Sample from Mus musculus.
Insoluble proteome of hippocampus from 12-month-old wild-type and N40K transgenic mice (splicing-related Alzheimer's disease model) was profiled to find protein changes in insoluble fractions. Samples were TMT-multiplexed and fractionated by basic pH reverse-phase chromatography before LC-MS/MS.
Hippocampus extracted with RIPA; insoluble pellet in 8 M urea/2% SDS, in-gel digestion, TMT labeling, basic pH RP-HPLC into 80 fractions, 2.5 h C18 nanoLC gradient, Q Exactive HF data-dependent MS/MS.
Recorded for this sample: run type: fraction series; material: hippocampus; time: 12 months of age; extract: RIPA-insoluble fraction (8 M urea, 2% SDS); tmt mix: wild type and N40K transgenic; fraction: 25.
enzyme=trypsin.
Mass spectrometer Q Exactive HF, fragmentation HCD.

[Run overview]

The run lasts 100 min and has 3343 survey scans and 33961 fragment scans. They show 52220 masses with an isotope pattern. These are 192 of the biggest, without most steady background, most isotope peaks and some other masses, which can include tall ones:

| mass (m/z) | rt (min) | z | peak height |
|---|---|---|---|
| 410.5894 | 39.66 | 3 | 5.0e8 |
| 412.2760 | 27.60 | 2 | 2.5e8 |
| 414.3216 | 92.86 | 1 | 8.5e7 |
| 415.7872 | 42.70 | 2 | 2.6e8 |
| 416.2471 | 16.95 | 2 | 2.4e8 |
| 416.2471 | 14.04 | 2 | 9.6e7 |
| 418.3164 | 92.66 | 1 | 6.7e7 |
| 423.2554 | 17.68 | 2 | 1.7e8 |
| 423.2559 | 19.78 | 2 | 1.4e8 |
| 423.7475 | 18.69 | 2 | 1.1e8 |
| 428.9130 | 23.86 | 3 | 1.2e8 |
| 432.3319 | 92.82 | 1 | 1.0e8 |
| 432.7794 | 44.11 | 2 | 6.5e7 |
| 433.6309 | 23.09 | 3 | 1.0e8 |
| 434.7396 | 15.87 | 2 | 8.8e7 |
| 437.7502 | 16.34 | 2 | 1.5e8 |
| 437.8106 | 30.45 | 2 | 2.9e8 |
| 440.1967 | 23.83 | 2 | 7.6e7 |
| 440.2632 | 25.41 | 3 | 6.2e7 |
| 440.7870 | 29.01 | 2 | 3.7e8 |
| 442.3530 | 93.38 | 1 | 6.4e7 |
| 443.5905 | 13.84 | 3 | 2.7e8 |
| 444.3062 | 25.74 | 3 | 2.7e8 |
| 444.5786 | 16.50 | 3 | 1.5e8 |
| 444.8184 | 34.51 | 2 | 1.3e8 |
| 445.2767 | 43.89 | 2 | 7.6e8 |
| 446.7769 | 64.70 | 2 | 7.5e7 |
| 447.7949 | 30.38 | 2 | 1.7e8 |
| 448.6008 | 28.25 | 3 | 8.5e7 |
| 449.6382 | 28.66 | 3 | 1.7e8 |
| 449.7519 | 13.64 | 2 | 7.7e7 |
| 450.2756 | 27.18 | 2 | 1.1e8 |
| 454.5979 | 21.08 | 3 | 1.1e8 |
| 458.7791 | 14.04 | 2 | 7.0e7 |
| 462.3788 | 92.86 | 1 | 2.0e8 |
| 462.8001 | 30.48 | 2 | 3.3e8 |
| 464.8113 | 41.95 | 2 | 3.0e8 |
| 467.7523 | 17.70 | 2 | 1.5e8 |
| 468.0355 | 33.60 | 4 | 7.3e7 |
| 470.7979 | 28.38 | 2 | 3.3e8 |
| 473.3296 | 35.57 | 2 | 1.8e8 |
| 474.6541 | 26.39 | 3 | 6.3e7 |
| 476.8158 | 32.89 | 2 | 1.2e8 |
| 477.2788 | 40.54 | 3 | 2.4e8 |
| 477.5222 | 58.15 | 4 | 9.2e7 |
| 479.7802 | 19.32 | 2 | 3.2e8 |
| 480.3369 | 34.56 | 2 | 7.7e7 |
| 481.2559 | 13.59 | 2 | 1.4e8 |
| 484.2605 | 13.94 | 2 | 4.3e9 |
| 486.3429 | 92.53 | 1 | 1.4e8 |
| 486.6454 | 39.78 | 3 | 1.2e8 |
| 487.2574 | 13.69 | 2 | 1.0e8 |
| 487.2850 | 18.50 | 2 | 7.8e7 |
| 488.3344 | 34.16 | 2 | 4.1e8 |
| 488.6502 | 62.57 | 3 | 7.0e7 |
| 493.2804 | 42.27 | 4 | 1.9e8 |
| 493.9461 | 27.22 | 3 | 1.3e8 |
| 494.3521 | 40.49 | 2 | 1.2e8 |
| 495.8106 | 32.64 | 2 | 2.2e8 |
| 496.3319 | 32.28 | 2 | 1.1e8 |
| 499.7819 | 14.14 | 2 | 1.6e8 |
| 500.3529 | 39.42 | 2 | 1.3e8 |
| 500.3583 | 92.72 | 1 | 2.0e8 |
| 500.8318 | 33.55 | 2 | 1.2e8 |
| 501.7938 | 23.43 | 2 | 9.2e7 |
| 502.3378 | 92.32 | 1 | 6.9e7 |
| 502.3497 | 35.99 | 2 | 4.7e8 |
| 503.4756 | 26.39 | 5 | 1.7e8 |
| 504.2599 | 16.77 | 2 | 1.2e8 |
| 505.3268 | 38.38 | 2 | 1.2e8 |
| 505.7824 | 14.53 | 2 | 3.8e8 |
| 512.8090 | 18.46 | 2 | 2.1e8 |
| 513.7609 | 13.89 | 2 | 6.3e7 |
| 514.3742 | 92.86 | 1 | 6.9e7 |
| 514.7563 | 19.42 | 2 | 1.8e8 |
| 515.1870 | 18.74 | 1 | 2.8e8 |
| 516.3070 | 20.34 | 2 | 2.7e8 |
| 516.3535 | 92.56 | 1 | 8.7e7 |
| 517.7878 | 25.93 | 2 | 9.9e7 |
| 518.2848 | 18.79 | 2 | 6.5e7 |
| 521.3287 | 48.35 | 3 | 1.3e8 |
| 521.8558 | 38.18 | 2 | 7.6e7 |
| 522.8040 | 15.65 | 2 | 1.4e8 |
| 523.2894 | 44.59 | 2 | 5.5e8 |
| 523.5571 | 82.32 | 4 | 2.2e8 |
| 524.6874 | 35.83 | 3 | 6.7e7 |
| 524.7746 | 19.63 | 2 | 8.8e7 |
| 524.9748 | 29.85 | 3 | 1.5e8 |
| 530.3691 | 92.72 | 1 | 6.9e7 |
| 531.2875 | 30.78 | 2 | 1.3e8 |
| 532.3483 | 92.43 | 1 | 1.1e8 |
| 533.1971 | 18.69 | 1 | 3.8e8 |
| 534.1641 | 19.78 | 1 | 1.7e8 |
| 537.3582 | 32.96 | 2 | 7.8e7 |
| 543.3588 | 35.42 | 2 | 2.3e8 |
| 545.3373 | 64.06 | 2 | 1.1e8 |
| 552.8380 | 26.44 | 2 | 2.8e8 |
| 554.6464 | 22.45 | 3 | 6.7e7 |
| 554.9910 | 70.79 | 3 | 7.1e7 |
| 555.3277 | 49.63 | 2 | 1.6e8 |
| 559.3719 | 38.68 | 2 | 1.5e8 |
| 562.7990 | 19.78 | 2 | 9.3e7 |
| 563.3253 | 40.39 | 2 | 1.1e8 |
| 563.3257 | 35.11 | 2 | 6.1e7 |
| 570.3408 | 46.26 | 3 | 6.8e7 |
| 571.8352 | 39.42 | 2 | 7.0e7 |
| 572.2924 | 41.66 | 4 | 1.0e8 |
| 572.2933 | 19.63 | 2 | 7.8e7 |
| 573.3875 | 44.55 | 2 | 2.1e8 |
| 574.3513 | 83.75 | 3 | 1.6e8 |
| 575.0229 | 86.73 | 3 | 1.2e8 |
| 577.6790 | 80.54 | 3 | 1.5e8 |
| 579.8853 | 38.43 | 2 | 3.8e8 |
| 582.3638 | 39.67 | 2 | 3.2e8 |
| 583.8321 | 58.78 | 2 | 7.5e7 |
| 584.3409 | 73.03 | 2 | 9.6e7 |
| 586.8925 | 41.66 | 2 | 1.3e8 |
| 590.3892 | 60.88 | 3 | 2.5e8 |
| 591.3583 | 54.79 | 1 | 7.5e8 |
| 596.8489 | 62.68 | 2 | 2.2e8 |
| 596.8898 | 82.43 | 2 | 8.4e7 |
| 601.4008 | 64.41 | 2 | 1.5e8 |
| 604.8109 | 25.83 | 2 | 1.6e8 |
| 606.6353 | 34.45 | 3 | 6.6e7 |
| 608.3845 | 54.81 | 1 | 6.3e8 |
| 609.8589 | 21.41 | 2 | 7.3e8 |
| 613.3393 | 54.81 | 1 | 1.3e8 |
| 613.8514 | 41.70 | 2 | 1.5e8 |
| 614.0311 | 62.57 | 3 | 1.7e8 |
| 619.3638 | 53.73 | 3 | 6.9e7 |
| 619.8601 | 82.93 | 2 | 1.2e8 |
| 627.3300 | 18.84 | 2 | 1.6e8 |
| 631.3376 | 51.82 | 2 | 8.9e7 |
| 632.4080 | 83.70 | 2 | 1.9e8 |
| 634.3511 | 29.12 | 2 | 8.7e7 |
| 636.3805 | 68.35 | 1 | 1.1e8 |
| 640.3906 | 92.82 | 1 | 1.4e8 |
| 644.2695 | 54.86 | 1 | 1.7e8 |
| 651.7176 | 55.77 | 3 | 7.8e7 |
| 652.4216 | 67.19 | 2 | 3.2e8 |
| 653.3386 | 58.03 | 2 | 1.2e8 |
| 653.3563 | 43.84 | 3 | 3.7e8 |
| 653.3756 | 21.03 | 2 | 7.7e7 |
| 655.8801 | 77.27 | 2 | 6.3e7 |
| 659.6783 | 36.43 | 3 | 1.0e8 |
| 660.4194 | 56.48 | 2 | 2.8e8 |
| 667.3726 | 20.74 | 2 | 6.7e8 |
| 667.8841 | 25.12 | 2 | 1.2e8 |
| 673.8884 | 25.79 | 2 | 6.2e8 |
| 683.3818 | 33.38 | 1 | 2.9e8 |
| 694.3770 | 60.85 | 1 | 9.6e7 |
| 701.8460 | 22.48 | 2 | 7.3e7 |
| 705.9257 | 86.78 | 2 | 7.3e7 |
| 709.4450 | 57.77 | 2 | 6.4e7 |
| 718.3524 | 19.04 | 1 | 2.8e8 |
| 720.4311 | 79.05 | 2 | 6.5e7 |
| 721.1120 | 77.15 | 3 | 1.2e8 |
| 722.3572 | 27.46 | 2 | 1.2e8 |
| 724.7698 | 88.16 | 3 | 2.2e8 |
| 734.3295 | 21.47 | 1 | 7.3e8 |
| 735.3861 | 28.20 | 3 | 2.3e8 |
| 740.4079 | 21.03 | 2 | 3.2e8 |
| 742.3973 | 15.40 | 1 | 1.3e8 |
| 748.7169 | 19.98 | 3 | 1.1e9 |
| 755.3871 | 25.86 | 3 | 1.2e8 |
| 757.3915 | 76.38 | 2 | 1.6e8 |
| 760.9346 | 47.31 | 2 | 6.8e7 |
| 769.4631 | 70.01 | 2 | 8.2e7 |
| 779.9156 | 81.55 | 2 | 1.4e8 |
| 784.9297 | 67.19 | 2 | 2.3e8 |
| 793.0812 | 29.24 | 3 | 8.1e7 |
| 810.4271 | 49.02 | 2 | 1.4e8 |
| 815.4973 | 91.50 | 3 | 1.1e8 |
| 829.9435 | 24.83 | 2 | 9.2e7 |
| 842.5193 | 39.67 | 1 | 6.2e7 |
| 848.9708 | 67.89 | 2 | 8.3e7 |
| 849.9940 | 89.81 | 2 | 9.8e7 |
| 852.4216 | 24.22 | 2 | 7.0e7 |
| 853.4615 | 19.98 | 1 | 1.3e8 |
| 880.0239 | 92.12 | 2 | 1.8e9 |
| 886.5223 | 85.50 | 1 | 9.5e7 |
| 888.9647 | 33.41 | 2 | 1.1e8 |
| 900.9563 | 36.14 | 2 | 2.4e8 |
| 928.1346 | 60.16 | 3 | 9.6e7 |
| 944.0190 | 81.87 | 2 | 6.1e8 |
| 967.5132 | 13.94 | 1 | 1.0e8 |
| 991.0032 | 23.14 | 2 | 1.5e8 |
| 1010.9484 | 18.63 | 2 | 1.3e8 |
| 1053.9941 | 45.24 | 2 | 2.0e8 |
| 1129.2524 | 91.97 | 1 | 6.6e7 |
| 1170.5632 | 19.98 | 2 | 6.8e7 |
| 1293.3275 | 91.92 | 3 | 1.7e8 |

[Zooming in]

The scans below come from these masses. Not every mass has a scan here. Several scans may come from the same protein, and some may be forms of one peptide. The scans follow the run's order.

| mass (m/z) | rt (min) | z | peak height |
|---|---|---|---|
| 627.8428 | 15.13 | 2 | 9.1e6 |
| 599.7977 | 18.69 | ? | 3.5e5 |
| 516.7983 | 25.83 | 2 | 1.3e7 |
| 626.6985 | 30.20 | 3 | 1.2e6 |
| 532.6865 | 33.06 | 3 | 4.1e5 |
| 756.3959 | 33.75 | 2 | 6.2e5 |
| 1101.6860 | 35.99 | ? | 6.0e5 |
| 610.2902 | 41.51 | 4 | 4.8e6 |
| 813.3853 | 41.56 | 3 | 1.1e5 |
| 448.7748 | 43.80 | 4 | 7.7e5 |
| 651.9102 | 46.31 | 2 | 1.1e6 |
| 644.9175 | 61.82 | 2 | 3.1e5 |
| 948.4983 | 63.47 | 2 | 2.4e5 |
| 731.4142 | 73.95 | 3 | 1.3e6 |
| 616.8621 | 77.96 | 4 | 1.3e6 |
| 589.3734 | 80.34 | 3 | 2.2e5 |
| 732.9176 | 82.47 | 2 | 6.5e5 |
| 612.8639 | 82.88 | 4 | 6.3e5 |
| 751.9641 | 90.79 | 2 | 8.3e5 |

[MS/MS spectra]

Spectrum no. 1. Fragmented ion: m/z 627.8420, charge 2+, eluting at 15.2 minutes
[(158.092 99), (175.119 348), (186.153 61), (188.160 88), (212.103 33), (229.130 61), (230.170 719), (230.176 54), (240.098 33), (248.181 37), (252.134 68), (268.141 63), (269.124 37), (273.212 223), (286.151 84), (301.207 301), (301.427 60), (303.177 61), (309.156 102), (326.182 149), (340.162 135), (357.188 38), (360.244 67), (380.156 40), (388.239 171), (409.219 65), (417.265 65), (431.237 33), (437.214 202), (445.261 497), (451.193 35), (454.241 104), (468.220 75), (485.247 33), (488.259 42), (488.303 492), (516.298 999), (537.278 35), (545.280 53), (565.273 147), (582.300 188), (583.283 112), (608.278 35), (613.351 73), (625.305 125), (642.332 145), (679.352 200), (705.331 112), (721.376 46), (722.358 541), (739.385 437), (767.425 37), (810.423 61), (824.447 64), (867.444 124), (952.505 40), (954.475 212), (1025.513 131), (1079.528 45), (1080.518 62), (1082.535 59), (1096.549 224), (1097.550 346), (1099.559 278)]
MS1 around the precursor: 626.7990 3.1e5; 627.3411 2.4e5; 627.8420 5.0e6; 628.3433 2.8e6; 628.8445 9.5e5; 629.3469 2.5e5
Peptide: (tmt)-ASGAPPGGQQR - 99%
From: Synapsin-1 (Syn1, O88935)
Matched peaks: 175.12 [y1], 303.18 [y2], 431.24 [y3], 488.26 [y4], 545.28 [y5], 642.33 [y6], 739.39 [y7], 810.42 [y8], 867.44 [y9], 954.48 [y10], 301.21 [b1], 388.24 [b2], 445.26 [b3], 516.30 [b4], 613.35 [b5], 767.43 [b7], 824.45 [b8], 952.51 [b9], 158.09 [y1-17], 286.15 [y2-17], 625.31 [y6-17], 722.36 [y7-17], 273.21 [a1], 360.24 [a2], 417.27 [a3], 488.30 [a4], 212.10 [int(PGG)], 252.13 [int(PPG)], 309.16 [int(PPGG)], 340.16 [int(PGGQ)], 437.21 [int(PPGGQ)], 468.22 [int(PGGQQ)], 565.27 [int(PPGGQQ)], 230.17 [whole tag]

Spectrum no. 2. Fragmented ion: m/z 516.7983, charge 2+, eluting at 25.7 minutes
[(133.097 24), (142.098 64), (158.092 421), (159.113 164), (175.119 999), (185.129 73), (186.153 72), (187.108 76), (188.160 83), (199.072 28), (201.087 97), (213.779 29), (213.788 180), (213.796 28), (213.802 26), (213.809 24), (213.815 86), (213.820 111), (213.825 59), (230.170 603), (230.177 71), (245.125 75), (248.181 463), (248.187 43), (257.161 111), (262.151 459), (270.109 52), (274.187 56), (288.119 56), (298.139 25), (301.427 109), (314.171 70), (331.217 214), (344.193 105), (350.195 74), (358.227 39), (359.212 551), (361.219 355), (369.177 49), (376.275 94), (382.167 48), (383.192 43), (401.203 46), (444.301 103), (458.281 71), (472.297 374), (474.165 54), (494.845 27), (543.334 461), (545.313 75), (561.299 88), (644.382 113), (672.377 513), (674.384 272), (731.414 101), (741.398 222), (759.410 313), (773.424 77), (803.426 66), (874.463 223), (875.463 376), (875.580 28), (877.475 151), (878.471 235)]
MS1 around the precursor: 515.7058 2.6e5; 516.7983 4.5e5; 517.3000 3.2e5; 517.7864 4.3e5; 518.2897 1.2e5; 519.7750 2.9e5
Peptide: (tmt)-EIAESVR - 60%; (tmt)-ELAESVR - 40%
From: Gag protein (gag, Q7TQ39)
Matched peaks, assuming the first: 175.12 [y1], 274.19 [y2], 361.22 [y3], 561.30 [y5], 674.38 [y6], 359.21 [b1], 472.30 [b2], 543.33 [b3], 672.38 [b4], 759.41 [b5], 158.09 [y1-17], 257.16 [y2-17], 344.19 [y3-17], 741.40 [b5-18], 331.22 [a1], 444.30 [a2], 644.38 [a4], 731.41 [a5], 159.11 [int(SV-28)], 185.13 [int(IA)], 187.11 [int(SV)], 201.09 [int(AE)], 270.11 [int(AES-18)], 288.12 [int(AES)], 314.17 [int(IAE)], 401.20 [int(IAES)], 230.17 [whole tag]

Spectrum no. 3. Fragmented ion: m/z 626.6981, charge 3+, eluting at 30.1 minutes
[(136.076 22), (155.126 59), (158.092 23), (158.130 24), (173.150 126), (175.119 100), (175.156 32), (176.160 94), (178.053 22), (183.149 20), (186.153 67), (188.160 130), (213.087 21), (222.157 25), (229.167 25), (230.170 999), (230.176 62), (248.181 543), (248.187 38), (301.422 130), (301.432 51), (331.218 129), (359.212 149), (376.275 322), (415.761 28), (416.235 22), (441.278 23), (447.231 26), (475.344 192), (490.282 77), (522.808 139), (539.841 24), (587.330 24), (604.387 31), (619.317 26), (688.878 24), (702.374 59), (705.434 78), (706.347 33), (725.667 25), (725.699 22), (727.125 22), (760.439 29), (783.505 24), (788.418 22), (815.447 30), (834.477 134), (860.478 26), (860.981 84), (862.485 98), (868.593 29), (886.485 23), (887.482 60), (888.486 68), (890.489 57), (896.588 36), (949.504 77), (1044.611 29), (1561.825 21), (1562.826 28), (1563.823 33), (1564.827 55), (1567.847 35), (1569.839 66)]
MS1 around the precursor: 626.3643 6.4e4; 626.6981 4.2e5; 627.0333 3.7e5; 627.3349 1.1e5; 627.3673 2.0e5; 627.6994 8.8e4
Peptide: (tmt)-EGGK(tmt)VN(deam)ETEVK(tmt) - 99%
From: Microtubule-associated protein 2 (Map2, P20357)
Matched peaks: 376.28 [y1], 475.34 [y2], 604.39 [y3], 705.43 [y4], 834.48 [y5], 949.50 [y6], 760.44 [y10^2], 359.21 [b1], 416.24 [b2], 415.76 [b4^2], 1044.61 [b6], 522.81 [b6^2], 587.33 [b7^2], 702.37 [b9^2], 331.22 [a1], 230.17 [whole tag]

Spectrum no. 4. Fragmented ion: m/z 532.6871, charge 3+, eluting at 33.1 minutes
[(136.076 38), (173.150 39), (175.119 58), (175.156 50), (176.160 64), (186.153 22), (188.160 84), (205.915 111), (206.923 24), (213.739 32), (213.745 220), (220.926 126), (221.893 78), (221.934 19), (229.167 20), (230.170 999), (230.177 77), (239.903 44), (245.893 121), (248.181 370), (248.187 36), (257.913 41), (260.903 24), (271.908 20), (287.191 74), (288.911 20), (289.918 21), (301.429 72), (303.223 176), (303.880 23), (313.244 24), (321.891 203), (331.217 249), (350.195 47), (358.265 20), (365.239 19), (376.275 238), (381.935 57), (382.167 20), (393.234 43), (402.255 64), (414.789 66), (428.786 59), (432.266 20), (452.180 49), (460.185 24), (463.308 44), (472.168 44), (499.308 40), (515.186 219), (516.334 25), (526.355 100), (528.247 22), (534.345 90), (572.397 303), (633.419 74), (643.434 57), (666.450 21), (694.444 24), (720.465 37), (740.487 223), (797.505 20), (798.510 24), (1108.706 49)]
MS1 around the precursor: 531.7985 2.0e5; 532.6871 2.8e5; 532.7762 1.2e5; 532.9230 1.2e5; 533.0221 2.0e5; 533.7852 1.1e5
Peptide: (tmt)-TPAK(tmt)PAPVK(tmt) - 99%
From: EG331392 protein (Gm5124, B2RQA0)
Matched peaks: 376.28 [y1], 572.40 [y3], 643.43 [y4], 740.49 [y5], 633.42 [y8^2], 331.22 [b1], 499.31 [b3], 428.79 [b4^2], 358.27 [y1-18], 303.22 [a1], 526.36 [int(PAK(tmt))], 694.44 [int(PAK(tmt)PA)], 230.17 [whole tag]

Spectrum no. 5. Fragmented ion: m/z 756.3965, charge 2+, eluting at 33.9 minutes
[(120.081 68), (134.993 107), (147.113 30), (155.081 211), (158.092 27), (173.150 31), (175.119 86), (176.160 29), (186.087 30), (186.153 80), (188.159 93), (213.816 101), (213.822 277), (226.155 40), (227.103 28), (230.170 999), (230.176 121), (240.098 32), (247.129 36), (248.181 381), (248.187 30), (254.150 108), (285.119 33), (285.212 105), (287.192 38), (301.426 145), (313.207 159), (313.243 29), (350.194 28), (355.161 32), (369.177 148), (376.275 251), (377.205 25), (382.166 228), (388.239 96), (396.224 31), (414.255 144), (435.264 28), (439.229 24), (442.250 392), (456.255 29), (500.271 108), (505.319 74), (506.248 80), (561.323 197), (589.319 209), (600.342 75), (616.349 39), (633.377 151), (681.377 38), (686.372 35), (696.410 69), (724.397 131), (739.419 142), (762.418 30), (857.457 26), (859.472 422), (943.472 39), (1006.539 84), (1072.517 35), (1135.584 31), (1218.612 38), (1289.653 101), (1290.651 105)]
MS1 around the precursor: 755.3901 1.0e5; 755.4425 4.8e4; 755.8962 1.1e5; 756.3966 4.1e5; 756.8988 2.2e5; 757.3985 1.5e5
Peptide: (tmt)-M(ox)EFPEQEK(tmt) - 99%
From: Microtubule-associated protein 2 (Map2, P20357)
Matched peaks: 376.28 [y1], 505.32 [y2], 633.38 [y3], 762.42 [y4], 859.47 [y5], 1006.54 [y6], 1135.58 [y7], 377.21 [b1], 506.25 [b2], 616.35 [y3-17], 442.25 [b2-64], 589.32 [b3-64], 686.37 [b4-64], 943.47 [b6-64], 1072.52 [b7-64], 724.40 [precursor-64^2], 120.08 [imm. F], 230.17 [whole tag]

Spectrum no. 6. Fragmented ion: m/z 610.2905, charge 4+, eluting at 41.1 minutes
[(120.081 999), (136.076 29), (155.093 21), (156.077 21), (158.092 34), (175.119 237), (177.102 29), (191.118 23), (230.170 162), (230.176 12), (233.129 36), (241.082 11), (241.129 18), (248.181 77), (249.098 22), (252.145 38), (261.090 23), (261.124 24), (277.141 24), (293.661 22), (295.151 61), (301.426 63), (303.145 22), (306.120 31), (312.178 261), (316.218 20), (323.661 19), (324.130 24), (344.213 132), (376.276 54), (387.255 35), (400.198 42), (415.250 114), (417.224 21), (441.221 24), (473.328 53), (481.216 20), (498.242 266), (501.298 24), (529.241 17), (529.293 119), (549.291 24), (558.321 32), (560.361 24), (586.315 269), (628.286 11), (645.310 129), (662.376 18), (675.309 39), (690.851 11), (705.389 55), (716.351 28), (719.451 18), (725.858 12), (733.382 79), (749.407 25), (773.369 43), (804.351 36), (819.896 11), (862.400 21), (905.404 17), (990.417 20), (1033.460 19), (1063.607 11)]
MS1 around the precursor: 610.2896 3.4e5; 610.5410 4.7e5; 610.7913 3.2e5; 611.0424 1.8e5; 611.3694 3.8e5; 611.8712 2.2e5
Peptide: (tmt)-NANGFPYREEEEGAFGEHR - 99%
From: Microtubule-associated protein 2 (Map2, P20357)
Matched peaks: 175.12 [y1], 312.18 [y2], 441.22 [y3], 498.24 [y4], 645.31 [y5], 716.35 [y6], 773.37 [y7], 344.21 [b1], 415.25 [b2], 529.29 [b3], 586.32 [b4], 733.38 [b5], 158.09 [y1-17], 295.15 [y2-17], 481.22 [y4-17], 628.29 [y5-17], 316.22 [a1], 387.26 [a2], 501.30 [a3], 558.32 [a4], 705.39 [a5], 233.13 [int(PY-28)], 261.12 [int(PY)], 306.12 [int(GEH-18)], 324.13 [int(GEH)], 417.22 [int(PYR)], 675.31 [int(PYREE)], 804.35 [int(PYREEE)], 120.08 [imm. F], 136.08 [imm. Y], 230.17 [whole tag]

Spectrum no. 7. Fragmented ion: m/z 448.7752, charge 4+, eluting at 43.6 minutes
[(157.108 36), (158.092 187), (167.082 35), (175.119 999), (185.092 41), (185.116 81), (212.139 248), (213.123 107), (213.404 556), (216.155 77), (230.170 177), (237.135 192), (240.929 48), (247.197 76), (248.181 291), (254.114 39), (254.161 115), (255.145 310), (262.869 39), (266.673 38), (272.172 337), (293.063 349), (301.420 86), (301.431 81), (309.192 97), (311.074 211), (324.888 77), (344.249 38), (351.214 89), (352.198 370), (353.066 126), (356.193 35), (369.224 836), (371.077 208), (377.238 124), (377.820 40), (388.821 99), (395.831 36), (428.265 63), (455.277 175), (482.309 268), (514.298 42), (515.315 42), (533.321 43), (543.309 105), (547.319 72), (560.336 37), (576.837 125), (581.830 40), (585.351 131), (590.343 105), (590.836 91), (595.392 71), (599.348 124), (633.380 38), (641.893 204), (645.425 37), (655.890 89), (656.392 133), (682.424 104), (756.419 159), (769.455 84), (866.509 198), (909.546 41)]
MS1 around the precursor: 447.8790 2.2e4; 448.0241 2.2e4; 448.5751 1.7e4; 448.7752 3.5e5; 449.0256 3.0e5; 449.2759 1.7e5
Peptide: (tmt)-RSSLPRPSSILPPR - 99%
From: Microtubule-associated protein 2 (Map2, P20357)
Matched peaks: 175.12 [y1], 272.17 [y2], 369.22 [y3], 185.12 [y3^2], 482.31 [y4], 595.39 [y5], 682.42 [y6], 769.46 [y7], 866.51 [y8], 560.34 [b3], 599.35 [b9^2], 655.89 [b10^2], 157.11 [y1-18], 158.09 [y1-17], 254.16 [y2-18], 255.15 [y2-17], 351.21 [y3-18], 352.20 [y3-17], 543.31 [b3-17], 656.39 [b4-17], 909.55 [b6-17], 455.28 [b6-17^2], 547.32 [b8-17^2], 590.34 [b9-18^2], 590.84 [b9-17^2], 167.08 [int(PS-18)], 185.09 [int(PS)], 230.17 [whole tag]

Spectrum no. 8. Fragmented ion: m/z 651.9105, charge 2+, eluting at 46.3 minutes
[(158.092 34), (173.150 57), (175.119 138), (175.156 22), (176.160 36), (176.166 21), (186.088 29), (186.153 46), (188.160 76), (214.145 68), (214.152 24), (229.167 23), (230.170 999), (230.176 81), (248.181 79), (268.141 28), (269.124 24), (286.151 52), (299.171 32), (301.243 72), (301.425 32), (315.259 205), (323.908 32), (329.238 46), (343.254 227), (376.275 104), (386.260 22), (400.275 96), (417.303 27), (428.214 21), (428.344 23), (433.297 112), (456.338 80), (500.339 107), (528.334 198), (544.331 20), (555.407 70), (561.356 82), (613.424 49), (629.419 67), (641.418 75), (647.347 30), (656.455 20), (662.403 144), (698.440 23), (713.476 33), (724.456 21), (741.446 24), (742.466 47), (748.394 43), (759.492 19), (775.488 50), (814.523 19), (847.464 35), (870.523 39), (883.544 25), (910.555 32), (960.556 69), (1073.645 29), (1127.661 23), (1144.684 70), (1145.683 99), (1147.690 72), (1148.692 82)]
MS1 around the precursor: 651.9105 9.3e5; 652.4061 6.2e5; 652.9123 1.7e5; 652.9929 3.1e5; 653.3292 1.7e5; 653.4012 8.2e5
Peptide: (tmt)-LGQITQGK(tmt) - 99%
From: Protein PRRC2B (Prrc2b, Q7TPM1)
Matched peaks: 376.28 [y1], 433.30 [y2], 561.36 [y3], 662.40 [y4], 775.49 [y5], 343.25 [b1], 400.28 [b2], 528.33 [b3], 641.42 [b4], 742.47 [b5], 870.52 [b6], 544.33 [y3-17], 724.46 [b5-18], 315.26 [a1], 500.34 [a3], 613.42 [a4], 299.17 [int(GQI)], 230.17 [whole tag]

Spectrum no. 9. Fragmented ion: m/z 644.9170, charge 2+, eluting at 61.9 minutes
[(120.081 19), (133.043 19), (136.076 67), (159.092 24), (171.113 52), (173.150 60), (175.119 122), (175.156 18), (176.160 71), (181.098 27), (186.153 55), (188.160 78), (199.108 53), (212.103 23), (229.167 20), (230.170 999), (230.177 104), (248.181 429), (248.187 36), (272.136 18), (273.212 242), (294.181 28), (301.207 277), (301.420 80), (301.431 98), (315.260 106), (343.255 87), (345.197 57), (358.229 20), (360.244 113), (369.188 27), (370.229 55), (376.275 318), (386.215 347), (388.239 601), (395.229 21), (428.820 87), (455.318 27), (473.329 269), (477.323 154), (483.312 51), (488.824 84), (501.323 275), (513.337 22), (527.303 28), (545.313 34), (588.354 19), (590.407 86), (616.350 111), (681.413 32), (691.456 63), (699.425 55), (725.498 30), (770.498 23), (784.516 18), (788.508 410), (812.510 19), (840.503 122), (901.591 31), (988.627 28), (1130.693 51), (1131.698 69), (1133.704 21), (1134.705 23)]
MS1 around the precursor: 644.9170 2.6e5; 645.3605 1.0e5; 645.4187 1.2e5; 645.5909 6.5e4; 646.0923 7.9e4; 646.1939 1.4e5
Peptide: (tmt)-ASLPTLTK(tmt) - 99%
From: Polyhomeotic-like protein 2 (Phc2, Q9QWH1)
Matched peaks: 376.28 [y1], 477.32 [y2], 590.41 [y3], 691.46 [y4], 788.51 [y5], 901.59 [y6], 988.63 [y7], 301.21 [b1], 388.24 [b2], 501.32 [b3], 699.43 [b5], 812.51 [b6], 770.50 [y5-18], 370.23 [b2-18], 483.31 [b3-18], 681.41 [b5-18], 273.21 [a1], 360.24 [a2], 473.33 [a3], 784.52 [a6], 171.11 [int(PT-28)], 181.10 [int(PT-18)], 199.11 [int(PT)], 230.17 [whole tag]

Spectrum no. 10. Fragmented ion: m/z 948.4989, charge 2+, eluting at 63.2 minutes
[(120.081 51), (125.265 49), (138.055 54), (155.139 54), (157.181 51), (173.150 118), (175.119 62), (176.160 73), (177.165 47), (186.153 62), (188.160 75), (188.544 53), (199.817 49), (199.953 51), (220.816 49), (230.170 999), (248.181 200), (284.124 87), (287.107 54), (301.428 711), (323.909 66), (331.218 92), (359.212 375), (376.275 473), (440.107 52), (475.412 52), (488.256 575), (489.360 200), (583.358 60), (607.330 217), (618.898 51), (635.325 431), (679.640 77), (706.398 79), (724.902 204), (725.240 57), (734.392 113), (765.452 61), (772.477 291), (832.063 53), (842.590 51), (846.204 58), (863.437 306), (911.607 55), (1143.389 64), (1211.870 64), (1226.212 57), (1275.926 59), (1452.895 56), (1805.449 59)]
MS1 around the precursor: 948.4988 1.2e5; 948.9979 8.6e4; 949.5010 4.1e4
Peptide: (tmt)-EEFVETC(cam)PGELK(tmt) - 99%
From: Microtubule-associated protein 2 (Map2, P20357)
Matched peaks: 376.28 [y1], 489.36 [y2], 772.48 [y5], 359.21 [b1], 488.26 [b2], 635.33 [b3], 734.39 [b4], 863.44 [b5], 331.22 [a1], 607.33 [a3], 706.40 [a4], 284.12 [int(PGE)], 120.08 [imm. F], 230.17 [whole tag]

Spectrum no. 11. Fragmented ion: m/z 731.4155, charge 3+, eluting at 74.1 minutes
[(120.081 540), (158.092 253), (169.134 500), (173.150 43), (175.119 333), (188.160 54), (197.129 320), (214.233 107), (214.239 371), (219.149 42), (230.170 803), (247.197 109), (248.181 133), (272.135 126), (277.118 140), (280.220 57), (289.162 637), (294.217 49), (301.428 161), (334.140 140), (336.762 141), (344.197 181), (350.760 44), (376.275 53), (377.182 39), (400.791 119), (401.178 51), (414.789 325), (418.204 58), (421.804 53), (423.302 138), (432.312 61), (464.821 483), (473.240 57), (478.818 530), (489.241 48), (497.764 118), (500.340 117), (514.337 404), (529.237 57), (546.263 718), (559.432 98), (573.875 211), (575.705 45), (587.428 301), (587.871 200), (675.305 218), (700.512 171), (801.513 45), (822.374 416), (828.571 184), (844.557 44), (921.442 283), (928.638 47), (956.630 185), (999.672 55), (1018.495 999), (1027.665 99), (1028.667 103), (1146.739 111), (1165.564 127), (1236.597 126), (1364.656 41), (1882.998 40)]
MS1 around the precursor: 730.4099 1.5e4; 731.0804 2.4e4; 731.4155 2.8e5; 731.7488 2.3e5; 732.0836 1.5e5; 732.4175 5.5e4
Peptide: (tmt)-K(tmt)IQQAFPVFEGAEGGR - 99%
From: a variant or close relative of Gag protein (gag, Q7TQ39)
Matched peaks: 175.12 [y1], 289.16 [y3], 418.20 [y4], 489.24 [y5], 546.26 [y6], 675.31 [y7], 822.37 [y8], 921.44 [y9], 1018.50 [y10], 1165.56 [y11], 1236.60 [y12], 1364.66 [y13], 587.43 [b1], 294.22 [b1^2], 700.51 [b2], 350.76 [b2^2], 828.57 [b3], 414.79 [b3^2], 956.63 [b4], 478.82 [b4^2], 1027.67 [b5], 514.34 [b5^2], 587.87 [b6^2], 158.09 [y1-17], 272.14 [y3-17], 401.18 [y4-17], 529.24 [y6-17], 559.43 [a1], 928.64 [a4], 999.67 [a5], 169.13 [int(PV-28)], 197.13 [int(PV)], 277.12 [int(FE)], 334.14 [int(FEG)], 344.20 [int(FPV)], 473.24 [int(PVFE)], 120.08 [imm. F], 230.17 [whole tag], 1028.67 [b5+i]

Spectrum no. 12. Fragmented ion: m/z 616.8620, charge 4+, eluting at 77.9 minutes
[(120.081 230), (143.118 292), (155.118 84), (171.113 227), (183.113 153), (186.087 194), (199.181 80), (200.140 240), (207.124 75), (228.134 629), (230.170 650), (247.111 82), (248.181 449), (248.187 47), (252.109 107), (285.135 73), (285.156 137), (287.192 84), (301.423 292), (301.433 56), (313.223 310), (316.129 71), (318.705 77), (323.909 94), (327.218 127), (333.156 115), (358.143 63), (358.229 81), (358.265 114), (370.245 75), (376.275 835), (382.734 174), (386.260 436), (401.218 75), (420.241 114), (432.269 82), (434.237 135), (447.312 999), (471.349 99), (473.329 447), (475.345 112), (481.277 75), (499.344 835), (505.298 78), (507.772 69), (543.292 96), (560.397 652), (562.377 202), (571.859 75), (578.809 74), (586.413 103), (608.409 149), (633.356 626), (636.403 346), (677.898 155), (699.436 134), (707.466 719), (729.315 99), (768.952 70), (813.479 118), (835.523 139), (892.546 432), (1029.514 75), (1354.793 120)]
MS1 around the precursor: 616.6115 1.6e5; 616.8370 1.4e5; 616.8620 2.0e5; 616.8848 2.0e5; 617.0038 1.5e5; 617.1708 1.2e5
Peptide: (tmt)-GVLHQVM(ox)VPDSEALRIPK(tmt) via the M+1 peak - 99%
From: DnaJ homolog subfamily C member 11 (Dnajc11, Q5U458)
Matched peaks: 376.28 [y1], 473.33 [y2], 586.41 [y3], 571.86 [y8^2], 1354.79 [y10], 677.90 [y10^2], 287.19 [b1], 386.26 [b2], 499.34 [b3], 636.40 [b4], 318.71 [b4^2], 382.73 [b5^2], 432.27 [b6^2], 358.27 [a2], 471.35 [a3], 608.41 [a4], 230.17 [whole tag]

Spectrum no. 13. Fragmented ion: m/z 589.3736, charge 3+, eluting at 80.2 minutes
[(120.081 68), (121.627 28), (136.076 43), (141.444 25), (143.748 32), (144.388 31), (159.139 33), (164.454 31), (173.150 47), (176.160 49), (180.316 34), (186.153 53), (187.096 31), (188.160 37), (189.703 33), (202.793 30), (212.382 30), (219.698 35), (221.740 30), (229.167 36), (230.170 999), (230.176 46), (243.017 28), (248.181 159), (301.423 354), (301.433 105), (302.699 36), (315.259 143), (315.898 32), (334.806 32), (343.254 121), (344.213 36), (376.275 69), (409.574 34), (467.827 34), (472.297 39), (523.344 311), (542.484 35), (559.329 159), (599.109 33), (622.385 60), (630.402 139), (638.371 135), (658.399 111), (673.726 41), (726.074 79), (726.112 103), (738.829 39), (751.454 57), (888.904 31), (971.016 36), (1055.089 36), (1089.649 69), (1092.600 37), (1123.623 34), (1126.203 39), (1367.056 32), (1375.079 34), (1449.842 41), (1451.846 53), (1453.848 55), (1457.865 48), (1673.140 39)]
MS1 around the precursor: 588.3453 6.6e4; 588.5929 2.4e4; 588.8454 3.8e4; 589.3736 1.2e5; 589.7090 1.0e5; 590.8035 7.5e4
Peptide: (tmt)-IESVK(tmt)LDFK(tmt) - 99%
From: Microtubule-associated protein 2 (Map2, P20357)
Matched peaks: 376.28 [y1], 523.34 [y2], 638.37 [y3], 751.45 [y4], 343.25 [b1], 472.30 [b2], 559.33 [b3], 658.40 [b4], 622.39 [b7^2], 315.26 [a1], 630.40 [a4], 120.08 [imm. F], 230.17 [whole tag]

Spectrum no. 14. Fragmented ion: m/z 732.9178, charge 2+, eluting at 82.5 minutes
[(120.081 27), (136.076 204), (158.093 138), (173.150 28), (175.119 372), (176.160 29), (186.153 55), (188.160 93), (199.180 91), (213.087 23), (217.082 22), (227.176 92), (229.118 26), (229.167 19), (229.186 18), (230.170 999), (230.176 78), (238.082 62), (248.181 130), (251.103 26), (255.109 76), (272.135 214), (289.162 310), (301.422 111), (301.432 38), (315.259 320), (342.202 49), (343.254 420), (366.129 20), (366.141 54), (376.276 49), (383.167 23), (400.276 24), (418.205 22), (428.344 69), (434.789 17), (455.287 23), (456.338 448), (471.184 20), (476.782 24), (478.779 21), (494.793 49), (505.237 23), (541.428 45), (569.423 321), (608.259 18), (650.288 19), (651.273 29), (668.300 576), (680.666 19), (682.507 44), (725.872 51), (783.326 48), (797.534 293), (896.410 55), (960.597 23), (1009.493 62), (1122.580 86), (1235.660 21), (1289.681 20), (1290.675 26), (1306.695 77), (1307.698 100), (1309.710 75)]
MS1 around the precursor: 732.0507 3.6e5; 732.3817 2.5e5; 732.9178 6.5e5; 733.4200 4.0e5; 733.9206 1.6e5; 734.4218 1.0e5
Peptide: (tmt)-LLIIDYSENR - 99%
From: Plexin-A2 (Plxna2, P70207)
Matched peaks: 175.12 [y1], 289.16 [y2], 418.21 [y3], 505.24 [y4], 668.30 [y5], 783.33 [y6], 896.41 [y7], 1009.49 [y8], 1122.58 [y9], 343.25 [b1], 456.34 [b2], 569.42 [b3], 682.51 [b4], 797.53 [b5], 960.60 [b6], 158.09 [y1-17], 272.14 [y2-17], 650.29 [y5-18], 651.27 [y5-17], 315.26 [a1], 428.34 [a2], 541.43 [a3], 199.18 [int(LI-28)], 217.08 [int(SE)], 227.18 [int(LI)], 229.12 [int(ID)], 251.10 [int(YS)], 342.20 [int(IID)], 366.13 [int(DYS)], 455.29 [int(LIID)], 136.08 [imm. Y], 230.17 [whole tag]

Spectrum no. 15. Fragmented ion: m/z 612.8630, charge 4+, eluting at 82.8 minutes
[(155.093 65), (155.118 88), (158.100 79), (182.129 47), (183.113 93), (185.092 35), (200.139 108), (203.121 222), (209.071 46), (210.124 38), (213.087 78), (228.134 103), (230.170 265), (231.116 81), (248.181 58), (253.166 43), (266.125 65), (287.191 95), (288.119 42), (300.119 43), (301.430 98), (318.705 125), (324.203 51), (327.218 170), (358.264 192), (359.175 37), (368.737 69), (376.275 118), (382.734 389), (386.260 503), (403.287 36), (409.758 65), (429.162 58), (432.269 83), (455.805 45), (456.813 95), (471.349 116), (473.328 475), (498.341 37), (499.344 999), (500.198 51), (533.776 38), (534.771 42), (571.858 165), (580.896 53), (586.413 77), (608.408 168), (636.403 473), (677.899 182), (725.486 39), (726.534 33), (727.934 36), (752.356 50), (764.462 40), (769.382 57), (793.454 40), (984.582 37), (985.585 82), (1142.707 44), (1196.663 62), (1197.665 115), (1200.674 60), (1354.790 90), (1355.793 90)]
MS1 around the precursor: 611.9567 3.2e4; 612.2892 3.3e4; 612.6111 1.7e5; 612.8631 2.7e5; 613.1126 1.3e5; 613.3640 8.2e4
Peptide: (tmt)-GVLHQVMVPDSEALRIPK(tmt) via the M+1 peak - 99%
From: DnaJ homolog subfamily C member 11 (Dnajc11, Q5U458)
Matched peaks: 376.28 [y1], 473.33 [y2], 586.41 [y3], 1142.71 [y8], 571.86 [y8^2], 1354.79 [y10], 677.90 [y10^2], 287.19 [b1], 386.26 [b2], 499.34 [b3], 636.40 [b4], 318.71 [b4^2], 764.46 [b5], 382.73 [b5^2], 432.27 [b6^2], 725.49 [y4-17], 358.26 [a2], 471.35 [a3], 608.41 [a4], 185.09 [int(PD-28)], 200.14 [int(QV-28)], 203.12 [int(VM-28)], 213.09 [int(PD)], 228.13 [int(QV)], 231.12 [int(VM)], 266.13 [int(HQ)], 288.12 [int(SEA)], 300.12 [int(PDS)], 359.18 [int(QVM)], 429.16 [int(PDSE)], 500.20 [int(PDSEA)], 230.17 [whole tag], 1355.79 [y10+i]

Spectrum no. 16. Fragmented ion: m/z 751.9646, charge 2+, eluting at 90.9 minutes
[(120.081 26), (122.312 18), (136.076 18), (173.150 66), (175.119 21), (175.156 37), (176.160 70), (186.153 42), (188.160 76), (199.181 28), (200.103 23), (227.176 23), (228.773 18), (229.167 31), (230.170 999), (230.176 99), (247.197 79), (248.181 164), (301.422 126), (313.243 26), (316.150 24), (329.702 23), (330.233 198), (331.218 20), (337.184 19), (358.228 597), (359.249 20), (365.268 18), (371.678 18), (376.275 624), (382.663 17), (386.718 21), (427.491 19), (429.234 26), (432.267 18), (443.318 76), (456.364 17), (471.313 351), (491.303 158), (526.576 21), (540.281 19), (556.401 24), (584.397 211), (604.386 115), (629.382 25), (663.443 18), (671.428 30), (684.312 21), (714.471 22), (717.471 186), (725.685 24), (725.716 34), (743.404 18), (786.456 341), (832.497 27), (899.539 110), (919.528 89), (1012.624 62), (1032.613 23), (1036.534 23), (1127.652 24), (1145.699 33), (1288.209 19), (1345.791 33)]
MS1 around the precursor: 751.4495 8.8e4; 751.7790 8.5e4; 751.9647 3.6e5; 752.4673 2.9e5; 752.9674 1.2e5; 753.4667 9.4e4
Peptide: (tmt)-QLLSDLIDK(tmt) - 99%
From: Plexin-A2 (Plxna2, P70207)
Matched peaks: 376.28 [y1], 491.30 [y2], 604.39 [y3], 717.47 [y4], 832.50 [y5], 919.53 [y6], 1032.61 [y7], 1145.70 [y8], 358.23 [b1], 471.31 [b2], 584.40 [b3], 671.43 [b4], 786.46 [b5], 899.54 [b6], 1012.62 [b7], 1127.65 [b8], 359.25 [y1-17], 330.23 [a1], 443.32 [a2], 556.40 [a3], 199.18 [int(LL-28)], 227.18 [int(LL)], 316.15 [int(LSD)], 429.23 [int(LLSD)], 230.17 [whole tag]

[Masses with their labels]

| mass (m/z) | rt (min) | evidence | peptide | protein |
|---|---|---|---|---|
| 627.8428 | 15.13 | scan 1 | (tmt)-ASGAPPGGQQR | Syn1 |
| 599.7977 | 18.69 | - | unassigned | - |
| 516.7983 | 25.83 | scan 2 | (tmt)-EIAESVR (I or L uncertain) | gag |
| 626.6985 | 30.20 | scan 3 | (tmt)-EGGK(tmt)VN(deam)ETEVK(tmt) | Map2 |
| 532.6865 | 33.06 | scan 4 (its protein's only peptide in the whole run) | (tmt)-TPAK(tmt)PAPVK(tmt) | EG331392 protein (B2RQA0) (rests on one peptide) |
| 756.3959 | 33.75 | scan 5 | (tmt)-M(ox)EFPEQEK(tmt) | Map2 |
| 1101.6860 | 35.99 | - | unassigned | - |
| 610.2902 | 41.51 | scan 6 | (tmt)-NANGFPYREEEEGAFGEHR | Map2 |
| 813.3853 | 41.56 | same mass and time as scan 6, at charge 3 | (tmt)-NANGFPYREEEEGAFGEHR | Map2 |
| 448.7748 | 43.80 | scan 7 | (tmt)-RSSLPRPSSILPPR | Map2 |
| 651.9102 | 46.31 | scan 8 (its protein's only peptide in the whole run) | (tmt)-LGQITQGK(tmt) | Prrc2b (rests on one peptide) |
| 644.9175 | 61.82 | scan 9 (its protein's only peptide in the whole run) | (tmt)-ASLPTLTK(tmt) | Phc2 (rests on one peptide) |
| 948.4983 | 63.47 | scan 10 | (tmt)-EEFVETC(cam)PGELK(tmt) | Map2 |
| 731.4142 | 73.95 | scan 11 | (tmt)-K(tmt)IQQAFPVFEGAEGGR | a variant or close relative of gag |
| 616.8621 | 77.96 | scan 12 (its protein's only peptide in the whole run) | (tmt)-GVLHQVM(ox)VPDSEALRIPK(tmt) via the M+1 peak | Dnajc11 (rests on one peptide) |
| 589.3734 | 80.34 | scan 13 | (tmt)-IESVK(tmt)LDFK(tmt) | Map2 |
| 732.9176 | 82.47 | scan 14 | (tmt)-LLIIDYSENR | Plxna2 |
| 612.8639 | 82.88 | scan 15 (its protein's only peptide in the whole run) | (tmt)-GVLHQVMVPDSEALRIPK(tmt) via the M+1 peak | Dnajc11 (rests on one peptide) |
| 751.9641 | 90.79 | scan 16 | (tmt)-QLLSDLIDK(tmt) | Plxna2 |

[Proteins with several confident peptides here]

- Scans 2 and 11: 2 peptides of Gag protein (gag, Q7TQ39) or of its close relatives.
- Scans 3, 5, 6, 7, 10 and 13: 6 peptides of Microtubule-associated protein 2 (Map2, P20357). These scans cover residues 44-62, 159-166, 1107-1117, 1273-1284, 1543-1556 and 1726-1734 of its 1828 residues.
- Scans 14 and 16: 2 peptides of Plexin-A2 (Plxna2, P70207). These scans cover residues 116-125 and 1407-1415 of its 1894 residues.